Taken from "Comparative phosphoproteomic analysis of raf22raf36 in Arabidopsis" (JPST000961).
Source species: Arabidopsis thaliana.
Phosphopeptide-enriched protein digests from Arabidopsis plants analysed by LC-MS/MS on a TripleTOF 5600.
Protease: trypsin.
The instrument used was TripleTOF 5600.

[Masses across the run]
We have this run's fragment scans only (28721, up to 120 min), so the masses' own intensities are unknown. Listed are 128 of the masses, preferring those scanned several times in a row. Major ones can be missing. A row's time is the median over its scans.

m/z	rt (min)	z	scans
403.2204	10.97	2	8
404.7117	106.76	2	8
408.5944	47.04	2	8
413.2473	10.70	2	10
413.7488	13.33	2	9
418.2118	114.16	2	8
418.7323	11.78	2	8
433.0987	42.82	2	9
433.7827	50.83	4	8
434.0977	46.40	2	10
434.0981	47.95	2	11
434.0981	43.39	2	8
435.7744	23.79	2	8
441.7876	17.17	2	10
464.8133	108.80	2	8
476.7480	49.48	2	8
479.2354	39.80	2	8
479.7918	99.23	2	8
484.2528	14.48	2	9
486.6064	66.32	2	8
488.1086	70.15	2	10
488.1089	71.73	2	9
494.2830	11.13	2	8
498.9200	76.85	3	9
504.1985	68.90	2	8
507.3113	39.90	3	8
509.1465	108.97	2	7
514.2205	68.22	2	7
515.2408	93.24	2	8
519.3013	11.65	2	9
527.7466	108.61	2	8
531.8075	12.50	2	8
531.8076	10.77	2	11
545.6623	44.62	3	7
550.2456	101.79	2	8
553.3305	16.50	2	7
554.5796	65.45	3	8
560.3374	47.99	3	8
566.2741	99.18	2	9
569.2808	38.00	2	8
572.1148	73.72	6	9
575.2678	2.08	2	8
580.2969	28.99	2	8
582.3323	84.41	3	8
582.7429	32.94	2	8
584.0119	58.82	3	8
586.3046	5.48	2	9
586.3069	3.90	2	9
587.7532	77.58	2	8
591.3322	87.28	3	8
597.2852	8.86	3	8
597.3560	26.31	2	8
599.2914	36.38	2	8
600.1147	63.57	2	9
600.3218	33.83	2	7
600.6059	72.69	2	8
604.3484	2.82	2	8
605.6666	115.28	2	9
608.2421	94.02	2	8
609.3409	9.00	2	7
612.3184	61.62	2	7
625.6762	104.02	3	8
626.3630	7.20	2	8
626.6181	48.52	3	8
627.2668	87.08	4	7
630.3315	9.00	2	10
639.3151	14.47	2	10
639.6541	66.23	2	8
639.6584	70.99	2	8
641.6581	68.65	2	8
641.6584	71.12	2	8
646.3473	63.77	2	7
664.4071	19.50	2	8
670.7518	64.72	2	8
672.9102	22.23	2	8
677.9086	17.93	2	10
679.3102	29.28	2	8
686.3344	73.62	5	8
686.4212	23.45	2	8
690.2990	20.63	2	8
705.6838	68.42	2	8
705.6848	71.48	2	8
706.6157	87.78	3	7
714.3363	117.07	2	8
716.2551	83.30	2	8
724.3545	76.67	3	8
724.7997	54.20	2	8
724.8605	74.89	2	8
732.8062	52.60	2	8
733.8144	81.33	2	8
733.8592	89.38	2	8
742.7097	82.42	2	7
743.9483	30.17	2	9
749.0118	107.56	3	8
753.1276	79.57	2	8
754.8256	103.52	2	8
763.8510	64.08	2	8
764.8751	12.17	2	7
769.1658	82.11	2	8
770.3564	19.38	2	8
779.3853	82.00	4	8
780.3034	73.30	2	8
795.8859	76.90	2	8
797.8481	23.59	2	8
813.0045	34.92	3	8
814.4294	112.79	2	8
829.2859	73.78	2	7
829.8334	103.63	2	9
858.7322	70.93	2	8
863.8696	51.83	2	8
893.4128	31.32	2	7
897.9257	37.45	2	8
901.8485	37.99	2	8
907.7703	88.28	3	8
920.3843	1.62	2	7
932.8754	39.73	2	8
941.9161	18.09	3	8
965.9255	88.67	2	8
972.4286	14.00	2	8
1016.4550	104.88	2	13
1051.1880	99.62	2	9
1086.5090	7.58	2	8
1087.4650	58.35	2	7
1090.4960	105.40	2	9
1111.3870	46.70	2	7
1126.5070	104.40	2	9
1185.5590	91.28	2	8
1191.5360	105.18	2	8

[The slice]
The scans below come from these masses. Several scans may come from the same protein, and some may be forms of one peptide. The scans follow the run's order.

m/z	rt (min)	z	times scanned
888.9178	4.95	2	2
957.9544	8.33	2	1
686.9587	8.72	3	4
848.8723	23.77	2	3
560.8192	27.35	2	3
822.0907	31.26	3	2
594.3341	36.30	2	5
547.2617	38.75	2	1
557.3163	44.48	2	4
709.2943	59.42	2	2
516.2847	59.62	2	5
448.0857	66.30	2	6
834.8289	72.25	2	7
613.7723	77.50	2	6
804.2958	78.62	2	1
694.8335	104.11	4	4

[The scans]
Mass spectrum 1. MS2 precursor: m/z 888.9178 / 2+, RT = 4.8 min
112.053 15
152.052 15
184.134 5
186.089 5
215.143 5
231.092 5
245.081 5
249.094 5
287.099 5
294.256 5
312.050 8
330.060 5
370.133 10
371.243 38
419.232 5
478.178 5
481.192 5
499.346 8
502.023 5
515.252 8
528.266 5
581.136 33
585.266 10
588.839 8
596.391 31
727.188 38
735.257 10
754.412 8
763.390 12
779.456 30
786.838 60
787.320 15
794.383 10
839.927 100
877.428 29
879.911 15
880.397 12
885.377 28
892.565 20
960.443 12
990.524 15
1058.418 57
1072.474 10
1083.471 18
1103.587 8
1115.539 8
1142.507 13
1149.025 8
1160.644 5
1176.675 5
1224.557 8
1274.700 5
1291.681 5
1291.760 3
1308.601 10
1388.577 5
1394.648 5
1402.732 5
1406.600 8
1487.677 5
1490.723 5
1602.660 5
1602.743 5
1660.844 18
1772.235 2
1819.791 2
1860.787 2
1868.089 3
Top hit: GNSEDNGLINS[Phospho]PKPVR
Conf.: 0.99
From: Protein PLASTID MOVEMENT IMPAIRED 2 (PMI2, Q9C9N6)
Fragment annotation:
287.10: DNG internal
370.13: b4-H2O+
371.24: y3+
588.84: y11-H3PO4++
596.39: y5+
763.39: y6+
779.46: y7-H3PO4+
787.32: b8+
794.38: y14-H2O++
839.93: precursor-H3PO4++
877.43: y7+
879.91: precursor-H2O++
880.40: precursor-NH3++
990.52: y8+
1083.47: b11-H3PO4+
1103.59: y9+
1176.68: y11-H3PO4+
1308.60: b13-H3PO4+
1388.58: b13-H2O+
1406.60: b13+
1602.74: b15+

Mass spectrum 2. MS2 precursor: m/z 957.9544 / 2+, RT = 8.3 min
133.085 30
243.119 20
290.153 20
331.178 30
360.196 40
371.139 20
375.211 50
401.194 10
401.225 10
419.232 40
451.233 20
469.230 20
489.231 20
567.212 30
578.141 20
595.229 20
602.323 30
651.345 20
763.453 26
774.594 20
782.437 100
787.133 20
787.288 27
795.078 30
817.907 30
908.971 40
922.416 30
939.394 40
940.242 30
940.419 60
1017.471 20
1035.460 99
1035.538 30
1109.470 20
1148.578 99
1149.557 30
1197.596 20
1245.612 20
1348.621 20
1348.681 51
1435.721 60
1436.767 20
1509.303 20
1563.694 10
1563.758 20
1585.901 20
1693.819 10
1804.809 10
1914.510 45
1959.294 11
Top hit: S[Phospho]LAQSSLLSC[Carbamidomethyl]SVLEGAGR
Conf.: 0.90
From: Protein S40-7 (S40-7, Q9LKA1)
Fragment annotation:
360.20: y4+
469.23: b5-H3PO4+
489.23: y5+
567.21: b5+
602.32: y6+
782.44: b8-H3PO4+
817.91: y16++
908.97: precursor-H3PO4++
1017.47: y10-H2O+
1109.47: b10-H2O+
1148.58: y11+
1348.68: y13+
1435.72: y14+
1563.76: y15+

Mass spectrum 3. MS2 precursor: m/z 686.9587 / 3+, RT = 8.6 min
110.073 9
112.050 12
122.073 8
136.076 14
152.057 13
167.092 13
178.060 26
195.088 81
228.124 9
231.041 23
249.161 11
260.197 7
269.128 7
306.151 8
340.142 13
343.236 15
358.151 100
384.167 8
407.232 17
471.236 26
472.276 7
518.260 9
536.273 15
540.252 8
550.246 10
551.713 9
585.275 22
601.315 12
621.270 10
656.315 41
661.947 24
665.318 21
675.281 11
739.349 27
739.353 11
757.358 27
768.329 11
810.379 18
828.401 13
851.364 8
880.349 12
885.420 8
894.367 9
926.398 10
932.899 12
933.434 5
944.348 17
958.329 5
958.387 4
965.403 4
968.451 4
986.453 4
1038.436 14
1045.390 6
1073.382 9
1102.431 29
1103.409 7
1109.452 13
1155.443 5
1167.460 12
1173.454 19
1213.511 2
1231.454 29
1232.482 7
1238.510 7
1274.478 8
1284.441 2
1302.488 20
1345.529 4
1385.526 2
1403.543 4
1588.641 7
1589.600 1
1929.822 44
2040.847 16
Top hit: GHYLNATAGTC[Glutathione]EEM[Oxidation]IK
Conf.: 0.45
Other possibilities: GHYLNATAGTC[Glutathione]EEM[Oxidation]LK (0.45)
The I/L forms fit the peaks equally well.
From: Ribulose bisphosphate carboxylase large chain (rbcL, O03042) (or a close relative)
Fragment annotation (first sequence):
110.07: immonium H
136.08: immonium Y
167.09: a2+
195.09: b2+
260.20: y2+
340.14: b3-H2O+
343.24: y3-CH4SO+
358.15: b3+
407.23: y3+
471.24: b4+
472.28: y4-CH4SO+
518.26: y4-H2O+
536.27: y4+
585.28: b5+
601.32: y5-CH4SO+
656.32: b6+
665.32: y5+
739.35: b7-H2O+
757.36: b7+
810.38: b8-H2O+
828.40: b8+
851.36: y13++
885.42: b9+
932.90: y14++
968.45: b10-H2O+
986.45: b10+
1073.38: y6+
1167.46: y8-CH4SO+
1231.45: y8+
1238.51: y9-CH4SO+
1302.49: y9+
1385.53: y10-H2O+
1403.54: y10+
1588.64: y12+

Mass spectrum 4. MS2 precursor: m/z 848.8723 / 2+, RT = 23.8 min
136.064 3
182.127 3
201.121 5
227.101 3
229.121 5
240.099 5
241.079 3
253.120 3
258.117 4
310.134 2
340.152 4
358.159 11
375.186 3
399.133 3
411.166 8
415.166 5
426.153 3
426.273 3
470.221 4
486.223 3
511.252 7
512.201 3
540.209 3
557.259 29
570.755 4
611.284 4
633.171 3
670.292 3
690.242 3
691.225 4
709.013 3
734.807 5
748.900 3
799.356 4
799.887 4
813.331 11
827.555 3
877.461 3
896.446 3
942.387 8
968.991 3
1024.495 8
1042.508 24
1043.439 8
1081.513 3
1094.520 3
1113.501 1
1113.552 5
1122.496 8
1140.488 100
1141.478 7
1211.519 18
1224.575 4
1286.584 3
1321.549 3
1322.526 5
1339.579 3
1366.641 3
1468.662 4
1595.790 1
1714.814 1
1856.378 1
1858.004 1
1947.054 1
Top hit: DIEQAPTESDSLS[Phospho]PK
Conf.: 0.99
From: RIC1 C-terminal alpha solenoid region domain-containing protein (C24_LOCUS16402, A0A5S9XMS9)
Fragment annotation:
201.12: a2+
229.12: b2+
340.15: b3-H2O+
358.16: b3+
411.17: y3+
426.27: y4-H3PO4+
486.22: b4+
557.26: b5+
570.76: y10++
611.28: y5+
670.29: y12++
734.81: y13++
799.89: precursor-H3PO4++
813.33: y7+
942.39: y8+
1042.51: y10-H3PO4+
1043.44: y9+
1113.55: y11-H3PO4+
1140.49: y10+
1211.52: y11+
1286.58: b12+
1321.55: y12-H2O+
1322.53: y12-NH3+
1339.58: y12+

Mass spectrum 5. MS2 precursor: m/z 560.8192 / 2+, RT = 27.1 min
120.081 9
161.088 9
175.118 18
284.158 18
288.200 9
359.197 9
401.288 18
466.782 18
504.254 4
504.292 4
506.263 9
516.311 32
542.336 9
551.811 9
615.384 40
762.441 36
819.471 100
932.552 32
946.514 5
Top hit: STLGFVDLLR
Conf.: 0.99
From: Ribulose bisphosphate carboxylase large chain (rbcL, O03042)
Fragment annotation:
120.08: immonium F
175.12: y1+
284.16: b3-H2O+
288.20: y2+
359.20: b4+
401.29: y3+
466.78: y8++
506.26: b5+
516.31: y4+
551.81: precursor-H2O++
615.38: y5+
762.44: y6+
819.47: y7+
932.55: y8+
946.51: b9+

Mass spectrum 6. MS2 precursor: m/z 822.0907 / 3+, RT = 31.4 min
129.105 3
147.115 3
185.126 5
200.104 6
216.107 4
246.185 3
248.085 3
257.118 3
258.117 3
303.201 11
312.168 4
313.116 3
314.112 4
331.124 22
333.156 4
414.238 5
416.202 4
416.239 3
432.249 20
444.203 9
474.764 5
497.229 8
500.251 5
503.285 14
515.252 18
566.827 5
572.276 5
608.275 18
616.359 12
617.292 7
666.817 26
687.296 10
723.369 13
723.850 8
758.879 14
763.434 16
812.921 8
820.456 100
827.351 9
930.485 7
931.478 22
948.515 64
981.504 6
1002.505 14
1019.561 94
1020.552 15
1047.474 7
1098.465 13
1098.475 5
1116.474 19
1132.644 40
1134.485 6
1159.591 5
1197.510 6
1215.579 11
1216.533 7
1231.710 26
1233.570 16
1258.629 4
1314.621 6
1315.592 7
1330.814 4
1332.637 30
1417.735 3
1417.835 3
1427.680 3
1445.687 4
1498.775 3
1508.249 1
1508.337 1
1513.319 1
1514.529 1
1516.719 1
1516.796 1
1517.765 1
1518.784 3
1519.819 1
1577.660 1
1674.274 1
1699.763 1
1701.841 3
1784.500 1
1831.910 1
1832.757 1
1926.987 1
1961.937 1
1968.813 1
Top hit: TNDLAGDGTTTSVVLAQGFIAEGVK
Conf.: 0.99
From: Chaperonin 60 subunit beta 1, chloroplastic (CPN60B1, P21240) (or a close relative)
Fragment annotation:
147.12: y1+
200.10: AQ internal
246.19: y2+
303.20: y3+
313.12: b3-H2O+
331.12: b3+
333.16: QGF internal
414.24: y4-H2O+
432.25: y4+
444.20: b4+
474.76: y9++
497.23: b5-H2O+
503.29: y5+
515.25: b5+
566.83: y11++
572.28: b6+
616.36: y6+
687.30: b7+
763.43: y7+
820.46: y8+
827.35: b9-H2O+
931.48: y9-NH3+
948.52: y9+
1002.51: y21-NH3++
1019.56: y10+
1047.47: b11+
1116.47: b12-H2O+
1132.64: y11+
1134.49: b12+
1215.58: b13-H2O+
1216.53: b13-NH3+
1231.71: y12+
1233.57: b13+
1314.62: b14-H2O+
1315.59: b14-NH3+
1332.64: b14+
1417.84: y14+
1427.68: b15-H2O+
1445.69: b15+
1498.78: b16-H2O+
1516.72: b16+
1701.84: b18+
1831.91: b19-NH3+

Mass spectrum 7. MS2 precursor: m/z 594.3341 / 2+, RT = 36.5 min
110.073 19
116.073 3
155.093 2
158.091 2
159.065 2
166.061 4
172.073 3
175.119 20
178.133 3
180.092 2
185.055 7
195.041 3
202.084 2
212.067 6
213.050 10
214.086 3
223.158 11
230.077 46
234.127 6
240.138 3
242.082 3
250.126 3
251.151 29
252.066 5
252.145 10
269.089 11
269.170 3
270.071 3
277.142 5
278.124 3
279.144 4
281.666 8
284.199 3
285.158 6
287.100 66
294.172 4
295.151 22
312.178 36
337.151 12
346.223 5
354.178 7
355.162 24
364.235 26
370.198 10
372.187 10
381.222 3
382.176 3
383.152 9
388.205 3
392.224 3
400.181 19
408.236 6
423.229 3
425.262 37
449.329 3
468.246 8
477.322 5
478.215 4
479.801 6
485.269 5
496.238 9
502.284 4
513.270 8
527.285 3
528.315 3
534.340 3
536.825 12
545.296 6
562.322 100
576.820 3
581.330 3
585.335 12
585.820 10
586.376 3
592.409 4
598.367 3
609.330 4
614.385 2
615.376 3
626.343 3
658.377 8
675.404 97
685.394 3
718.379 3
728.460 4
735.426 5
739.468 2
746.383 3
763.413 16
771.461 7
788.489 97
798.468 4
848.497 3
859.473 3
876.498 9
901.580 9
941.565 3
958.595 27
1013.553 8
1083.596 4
Top hit: DNGLLLHIHR
Conf.: 0.99
From: Ribulose bisphosphate carboxylase large chain (rbcL, O03042)
Fragment annotation:
110.07: immonium H
158.09: y1-NH3+
172.07: NG internal
175.12: y1+
202.08: a2+
212.07: b2-H2O+
213.05: b2-NH3+
230.08: b2+
251.15: LH internal
269.09: b3-H2O+
270.07: b3-NH3+
284.20: GLL internal
285.16: NGL internal
287.10: b3+
295.15: y2-NH3+
312.18: y2+
364.24: LLH internal
372.19: a4+
382.18: b4-H2O+
383.15: b4-NH3+
400.18: b4+
408.24: y3-NH3+
425.26: y3+
477.32: LLLH internal
479.80: y8++
485.27: a5+
496.24: b5-NH3+
513.27: b5+
536.83: y9++
545.30: y4-NH3+
562.32: y4+
585.34: precursor-H2O++
585.82: precursor-NH3++
609.33: b6-NH3+
658.38: y5-NH3+
675.40: y5+
746.38: b7-NH3+
763.41: b7+
771.46: y6-NH3+
788.49: y6+
848.50: a8+
859.47: b8-NH3+
876.50: b8+
901.58: y7+
941.57: y8-NH3+
958.60: y8+
1013.55: b9+

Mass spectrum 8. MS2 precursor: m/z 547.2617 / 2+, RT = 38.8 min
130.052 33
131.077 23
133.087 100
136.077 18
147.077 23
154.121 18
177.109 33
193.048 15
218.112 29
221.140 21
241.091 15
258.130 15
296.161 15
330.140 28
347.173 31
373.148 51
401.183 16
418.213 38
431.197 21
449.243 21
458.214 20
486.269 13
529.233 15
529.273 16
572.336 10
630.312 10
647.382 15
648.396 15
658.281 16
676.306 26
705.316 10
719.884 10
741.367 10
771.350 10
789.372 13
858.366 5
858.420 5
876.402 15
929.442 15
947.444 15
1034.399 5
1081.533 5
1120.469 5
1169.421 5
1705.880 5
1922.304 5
Top hit: QFAAEEISAQ
Conf.: 0.99
From: Heat shock 70 kDa protein 7, chloroplastic (HSP70-7, Q9LTX9) (or a close relative)
Fragment annotation:
130.05: y1-NH3+
147.08: y1+
218.11: y2+
330.14: b3-NH3+
347.17: b3+
401.18: b4-NH3+
418.21: b4+
529.23: b5-H2O+
658.28: b6-H2O+
676.31: b6+
789.37: b7+
876.40: b8+
929.44: b9-H2O+
947.44: b9+

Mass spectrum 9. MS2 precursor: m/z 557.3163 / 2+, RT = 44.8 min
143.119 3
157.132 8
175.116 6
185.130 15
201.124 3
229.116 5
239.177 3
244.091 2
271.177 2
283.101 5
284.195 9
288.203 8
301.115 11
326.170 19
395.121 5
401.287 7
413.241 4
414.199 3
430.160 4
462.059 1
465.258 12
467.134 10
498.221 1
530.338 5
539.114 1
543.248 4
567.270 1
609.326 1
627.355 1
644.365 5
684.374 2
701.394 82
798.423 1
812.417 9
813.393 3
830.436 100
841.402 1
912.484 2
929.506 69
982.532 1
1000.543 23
Top hit: LAVEGNEIIR
Conf.: 0.99
From: Ribulose bisphosphate carboxylase large chain (rbcL, O03042)
Fragment annotation:
157.13: a2+
175.12: y1+
185.13: b2+
244.09: NE internal
271.18: y2-NH3+
283.10: EGN-H2O internal
284.20: b3+
288.20: y2+
301.12: EGN internal
401.29: y3+
413.24: b4+
414.20: GNEI internal
430.16: EGNE internal
465.26: y8++
530.34: y4+
567.27: b6-NH3+
627.36: y5-NH3+
644.37: y5+
684.37: y6-NH3+
701.39: y6+
812.42: y7-H2O+
830.44: y7+
912.48: y8-NH3+
929.51: y8+
982.53: y9-H2O+
1000.54: y9+

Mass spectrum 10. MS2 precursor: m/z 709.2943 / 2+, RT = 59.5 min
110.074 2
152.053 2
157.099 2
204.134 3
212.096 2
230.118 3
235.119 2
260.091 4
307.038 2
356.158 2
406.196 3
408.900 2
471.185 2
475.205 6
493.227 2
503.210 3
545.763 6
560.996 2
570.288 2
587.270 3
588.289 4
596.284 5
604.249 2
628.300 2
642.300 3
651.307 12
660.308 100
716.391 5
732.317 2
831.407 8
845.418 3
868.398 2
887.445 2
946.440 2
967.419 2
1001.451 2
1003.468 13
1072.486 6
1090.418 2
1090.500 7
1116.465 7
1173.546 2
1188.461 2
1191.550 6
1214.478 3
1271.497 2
Top hit: GATSGDDKLS[Phospho]SDGK
Conf.: 0.90
Other possibilities: GATSGDDKLSS[Phospho]DGK (0.05)
The site of the modification is ambiguous.
From: Oligouridylate-binding protein 1C (UBP1C, Q9LJH8)
Fragment annotation (first sequence):
204.13: y2+
230.12: b3+
260.09: SGD internal
356.16: b5-H2O+
406.20: y4+
471.19: b6-H2O+
545.76: y11-H3PO4++
587.27: b13-H3PO4++
588.29: y6-H3PO4+
596.28: y12-H3PO4++
660.31: precursor-H3PO4++
716.39: y7-H3PO4+
732.32: b8+
831.41: y8-H3PO4+
845.42: b9+
946.44: y9-H3PO4+
1001.45: b11-H3PO4+
1003.47: y10-H3PO4+
1090.50: y11-H3PO4+
1116.47: b12-H3PO4+
1188.46: y11+
1191.55: y12-H3PO4+
1214.48: b12+
1271.50: b13+

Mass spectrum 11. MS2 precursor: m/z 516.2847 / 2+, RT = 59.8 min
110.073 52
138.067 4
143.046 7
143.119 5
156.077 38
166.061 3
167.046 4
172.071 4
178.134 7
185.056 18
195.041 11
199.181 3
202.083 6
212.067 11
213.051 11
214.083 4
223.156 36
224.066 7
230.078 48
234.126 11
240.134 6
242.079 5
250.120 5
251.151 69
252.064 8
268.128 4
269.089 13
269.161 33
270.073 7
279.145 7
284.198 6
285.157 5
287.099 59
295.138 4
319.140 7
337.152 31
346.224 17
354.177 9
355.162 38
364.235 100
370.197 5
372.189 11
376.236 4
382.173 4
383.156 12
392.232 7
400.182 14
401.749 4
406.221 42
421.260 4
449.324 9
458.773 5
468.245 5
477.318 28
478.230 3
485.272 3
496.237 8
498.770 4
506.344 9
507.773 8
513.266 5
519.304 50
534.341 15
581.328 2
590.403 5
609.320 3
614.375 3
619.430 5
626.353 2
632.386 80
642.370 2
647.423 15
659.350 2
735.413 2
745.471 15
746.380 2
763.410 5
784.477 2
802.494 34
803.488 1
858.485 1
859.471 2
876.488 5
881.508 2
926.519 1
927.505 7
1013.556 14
Compared with scan 7, the neutral mass is about 156.10 Da lighter. Shared peaks include scan 7's b2+, b3+, b4+, b5+, b7+ and b8+. Moved by the same mass: that scan's y2+ to 156.08 (y1+ here), y3+ to 269.16 (y2+ here), y4+ to 406.22 (y3+ here), y5+ to 519.30 (y4+ here), y6+ to 632.39 (y5+ here).
Top hit: DNGLLLHIH
Conf.: 0.99
From: Ribulose bisphosphate carboxylase large chain (rbcL, O03042)
Fragment annotation:
110.07: immonium H
138.07: y1-H2O+
156.08: y1+
172.07: NG internal
202.08: a2+
212.07: b2-H2O+
213.05: b2-NH3+
230.08: b2+
251.15: y2-H2O+
269.09: b3-H2O+
269.16: y2+
270.07: b3-NH3+
284.20: GLL internal
285.16: NGL internal
287.10: b3+
364.24: LLH internal
372.19: a4+
382.17: b4-H2O+
383.16: b4-NH3+
400.18: b4+
401.75: y7++
406.22: y3+
458.77: y8++
477.32: LLLH internal
485.27: a5+
496.24: b5-NH3+
507.77: precursor-NH3++
513.27: b5+
519.30: y4+
609.32: b6-NH3+
626.35: b6+
632.39: y5+
735.41: a7+
745.47: y6+
746.38: b7-NH3+
763.41: b7+
802.49: y7+
858.49: b8-H2O+
859.47: b8-NH3+
876.49: b8+

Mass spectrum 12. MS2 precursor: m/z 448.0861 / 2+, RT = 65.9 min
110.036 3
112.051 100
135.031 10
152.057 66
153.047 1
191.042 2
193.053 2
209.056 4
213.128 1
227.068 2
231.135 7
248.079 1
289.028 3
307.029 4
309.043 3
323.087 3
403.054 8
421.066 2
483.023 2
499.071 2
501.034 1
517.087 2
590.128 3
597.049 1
Top hit: unidentified

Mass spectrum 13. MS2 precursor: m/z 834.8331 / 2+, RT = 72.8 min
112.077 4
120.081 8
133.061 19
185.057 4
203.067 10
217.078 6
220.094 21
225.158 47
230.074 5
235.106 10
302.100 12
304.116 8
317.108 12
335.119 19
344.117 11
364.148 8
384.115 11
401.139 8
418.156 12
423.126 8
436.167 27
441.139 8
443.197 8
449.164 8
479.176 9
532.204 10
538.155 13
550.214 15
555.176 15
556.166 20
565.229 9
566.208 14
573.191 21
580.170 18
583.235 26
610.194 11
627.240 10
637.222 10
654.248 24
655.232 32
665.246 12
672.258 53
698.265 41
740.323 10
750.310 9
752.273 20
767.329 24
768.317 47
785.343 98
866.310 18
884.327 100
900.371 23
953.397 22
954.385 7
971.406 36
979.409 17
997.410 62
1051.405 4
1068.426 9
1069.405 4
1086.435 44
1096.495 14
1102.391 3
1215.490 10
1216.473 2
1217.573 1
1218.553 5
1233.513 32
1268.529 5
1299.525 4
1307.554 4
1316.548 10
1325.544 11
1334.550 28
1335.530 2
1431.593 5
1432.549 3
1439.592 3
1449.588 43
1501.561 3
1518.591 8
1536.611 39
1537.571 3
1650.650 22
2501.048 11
Top hit: GGDNGGDVIDADFTDSN
Conf.: 0.99
From: Heat shock 70 kDa protein 7, chloroplastic (HSP70-7, Q9LTX9)
Fragment annotation:
120.08: immonium F
133.06: y1+
203.07: y2-NH3+
220.09: y2+
230.07: b3+
302.10: DAD internal
304.12: TDS internal
317.11: y3-H2O+
335.12: y3+
344.12: b4+
364.15: DFT internal
384.12: b5-NH3+
401.14: b5+
418.16: y4-H2O+
436.17: y4+
441.14: b6-NH3+
449.16: DADF internal
479.18: DFTD internal
555.18: b7-H2O+
556.17: b7-NH3+
565.23: y5-H2O+
566.21: y5-NH3+
573.19: b7+
583.24: y5+
654.25: b8-H2O+
655.23: b8-NH3+
672.26: b8+
698.27: y6+
752.27: y7-NH3+
767.33: b9-H2O+
768.32: b9-NH3+
785.34: b9+
866.31: y8-H2O+
884.33: y8+
900.37: b10+
953.40: b11-H2O+
954.39: b11-NH3+
971.41: b11+
979.41: y9-H2O+
997.41: y9+
1068.43: b12-H2O+
1069.41: b12-NH3+
1086.44: b12+
1215.49: b13-H2O+
1216.47: b13-NH3+
1233.51: b13+
1268.53: y12+
1316.55: b14-H2O+
1325.54: y13+
1334.55: b14+
1432.55: b15-NH3+
1439.59: y14+
1449.59: b15+
1518.59: b16-H2O+
1536.61: b16+

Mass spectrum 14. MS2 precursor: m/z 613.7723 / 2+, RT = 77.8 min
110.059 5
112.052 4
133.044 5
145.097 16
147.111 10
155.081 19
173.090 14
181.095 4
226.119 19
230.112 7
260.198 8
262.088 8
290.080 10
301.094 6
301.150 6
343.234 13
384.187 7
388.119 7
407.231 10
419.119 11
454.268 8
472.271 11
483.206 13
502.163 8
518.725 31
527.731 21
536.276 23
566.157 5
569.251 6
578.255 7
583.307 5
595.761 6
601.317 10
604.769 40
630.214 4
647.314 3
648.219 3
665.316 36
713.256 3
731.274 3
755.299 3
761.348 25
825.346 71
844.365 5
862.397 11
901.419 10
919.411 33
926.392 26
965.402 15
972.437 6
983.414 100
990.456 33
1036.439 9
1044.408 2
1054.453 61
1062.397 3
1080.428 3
Top hit: ATAGTC[Carbamidomethyl]EEM[Oxidation]IK
Conf.: 0.50
Other possibilities: ATAGTC[Carbamidomethyl]EEM[Oxidation]LK (0.50)
The I/L forms fit the peaks equally well.
From: Ribulose bisphosphate carboxylase large chain (rbcL, O03042) (or a close relative)
Fragment annotation (first sequence):
133.04: immonium C(cam)
145.10: a2+
147.11: y1+
155.08: b2-H2O+
173.09: b2+
226.12: b3-H2O+
230.11: TAG internal
260.20: y2+
290.08: C[Carbamidomethyl]E internal
301.15: b4+
343.23: y3-CH4SO+
384.19: b5-H2O+
407.23: y3+
483.21: y8-H2O++
518.73: y9-H2O++
527.73: y9++
536.28: y4+
566.16: C[Carbamidomethyl]EEM[Oxidation] internal
569.25: y10-H2O++
578.26: y10++
601.32: y5-CH4SO+
604.77: precursor-H2O++
647.31: y5-H2O+
665.32: y5+
761.35: y6-CH4SO+
825.35: y6+
862.40: y7-CH4SO+
919.41: y8-CH4SO+
926.39: y7+
965.40: y8-H2O+
983.41: y8+
990.46: y9-CH4SO+
1036.44: y9-H2O+
1054.45: y9+
1080.43: b10+

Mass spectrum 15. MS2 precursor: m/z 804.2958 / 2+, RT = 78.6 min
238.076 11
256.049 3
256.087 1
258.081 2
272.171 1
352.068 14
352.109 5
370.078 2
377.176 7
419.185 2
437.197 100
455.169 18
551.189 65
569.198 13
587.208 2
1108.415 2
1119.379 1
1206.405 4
Top hit: GSSGISDDM[Oxidation]ESSS[Phospho]PR
Conf.: 0.35
Other possibilities: GSSGISDDM[Oxidation]ES[Phospho]SSPR (0.10); GSSGISDDM[Oxidation]ESS[Phospho]SPR (0.10); anything else (0.45)
The site of the modification is ambiguous.
From: Vacuolar sorting protein 39 (VPS39, Q8L5Y0), if the peptide is right
Fragment annotation (first sequence):
272.17: y2+
551.19: y9-H2O++
1108.42: y10-H3PO4+
1119.38: y9+
1206.41: y10+

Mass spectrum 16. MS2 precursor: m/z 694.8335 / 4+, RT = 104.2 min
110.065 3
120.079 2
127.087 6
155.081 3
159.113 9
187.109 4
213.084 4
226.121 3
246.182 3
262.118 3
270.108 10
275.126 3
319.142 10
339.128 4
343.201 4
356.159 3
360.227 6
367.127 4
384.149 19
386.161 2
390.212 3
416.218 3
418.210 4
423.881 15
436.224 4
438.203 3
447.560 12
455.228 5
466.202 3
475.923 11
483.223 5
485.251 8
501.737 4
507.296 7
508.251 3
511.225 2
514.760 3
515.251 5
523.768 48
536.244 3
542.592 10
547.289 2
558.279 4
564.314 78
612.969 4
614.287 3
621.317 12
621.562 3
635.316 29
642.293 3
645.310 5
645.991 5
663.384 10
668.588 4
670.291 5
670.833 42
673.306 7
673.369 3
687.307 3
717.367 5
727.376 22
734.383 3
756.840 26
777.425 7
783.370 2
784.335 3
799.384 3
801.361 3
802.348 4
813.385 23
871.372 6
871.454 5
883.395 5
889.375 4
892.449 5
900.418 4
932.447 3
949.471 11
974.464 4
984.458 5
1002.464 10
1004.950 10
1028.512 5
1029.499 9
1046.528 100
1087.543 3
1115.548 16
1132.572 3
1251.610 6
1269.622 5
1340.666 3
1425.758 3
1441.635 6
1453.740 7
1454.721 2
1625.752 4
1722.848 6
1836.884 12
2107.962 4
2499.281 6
Top hit: VSDDAIQQANRAAIDSHLM[Oxidation]QM[Oxidation]SSQK
Conf.: 0.45
Other possibilities: anything else (0.55)
From: Two-component response regulator (AN1_LOCUS20003, A0A654FUR1), if the peptide is right
Fragment annotation:
159.11: a2+
187.11: b2+
635.32: b12++
670.83: b13++
727.38: b14++
871.37: y7+
984.46: y8+
1251.61: b12-H2O+
1269.62: b12+
1340.67: b13+
1425.76: a14+
1453.74: b14+

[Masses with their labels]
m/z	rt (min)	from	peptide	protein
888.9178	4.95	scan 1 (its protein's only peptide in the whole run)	GNSEDNGLINS[Phospho]PKPVR	PMI2 (rests on one peptide)
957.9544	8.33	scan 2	S[Phospho]LAQSSLLSC[Carbamidomethyl]SVLEGAGR	S40-7
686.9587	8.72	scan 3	GHYLNATAGTC[Glutathione]EEM[Oxidation]IK (I or L uncertain)	rbcL (or a close relative)
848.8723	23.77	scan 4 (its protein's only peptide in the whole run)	DIEQAPTESDSLS[Phospho]PK	RIC1 C-terminal alpha solenoid region domain-containing protein (A0A5S9XMS9) (rests on one peptide)
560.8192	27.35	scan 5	STLGFVDLLR	rbcL
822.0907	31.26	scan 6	TNDLAGDGTTTSVVLAQGFIAEGVK	CPN60B1 (or a close relative)
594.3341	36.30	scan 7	DNGLLLHIHR	rbcL
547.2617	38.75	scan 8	QFAAEEISAQ	HSP70-7 (or a close relative)
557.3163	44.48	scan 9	LAVEGNEIIR	rbcL
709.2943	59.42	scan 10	GATSGDDKLS[Phospho]SDGK (site uncertain)	UBP1C
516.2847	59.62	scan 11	DNGLLLHIH	rbcL
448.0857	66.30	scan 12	unlabelled	-
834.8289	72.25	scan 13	GGDNGGDVIDADFTDSN	HSP70-7
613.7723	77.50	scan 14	ATAGTC[Carbamidomethyl]EEM[Oxidation]IK (I or L uncertain)	rbcL (or a close relative)
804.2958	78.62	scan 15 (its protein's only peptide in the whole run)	GSSGISDDM[Oxidation]ESSS[Phospho]PR (only a guess)	VPS39, if the peptide is right (rests on one peptide)
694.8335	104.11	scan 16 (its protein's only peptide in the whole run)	VSDDAIQQANRAAIDSHLM[Oxidation]QM[Oxidation]SSQK (only a guess)	Two-component response regulator (A0A654FUR1), if the peptide is right (rests on one peptide)

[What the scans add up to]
- Scans 3, 5, 7, 9, 11 and 14: 6 peptides of Ribulose bisphosphate carboxylase large chain (rbcL, O03042). These scans cover residues 237-252, 286-295, 341-350 and 437-446 of its 479 residues. 2 of the peptides could also come from a close relative.
- Scans 8 and 13: 2 peptides of Heat shock 70 kDa protein 7, chloroplastic (HSP70-7, Q9LTX9). These scans cover residues 185-194 and 702-718 of its 718 residues. 1 of the peptides could also come from a close relative.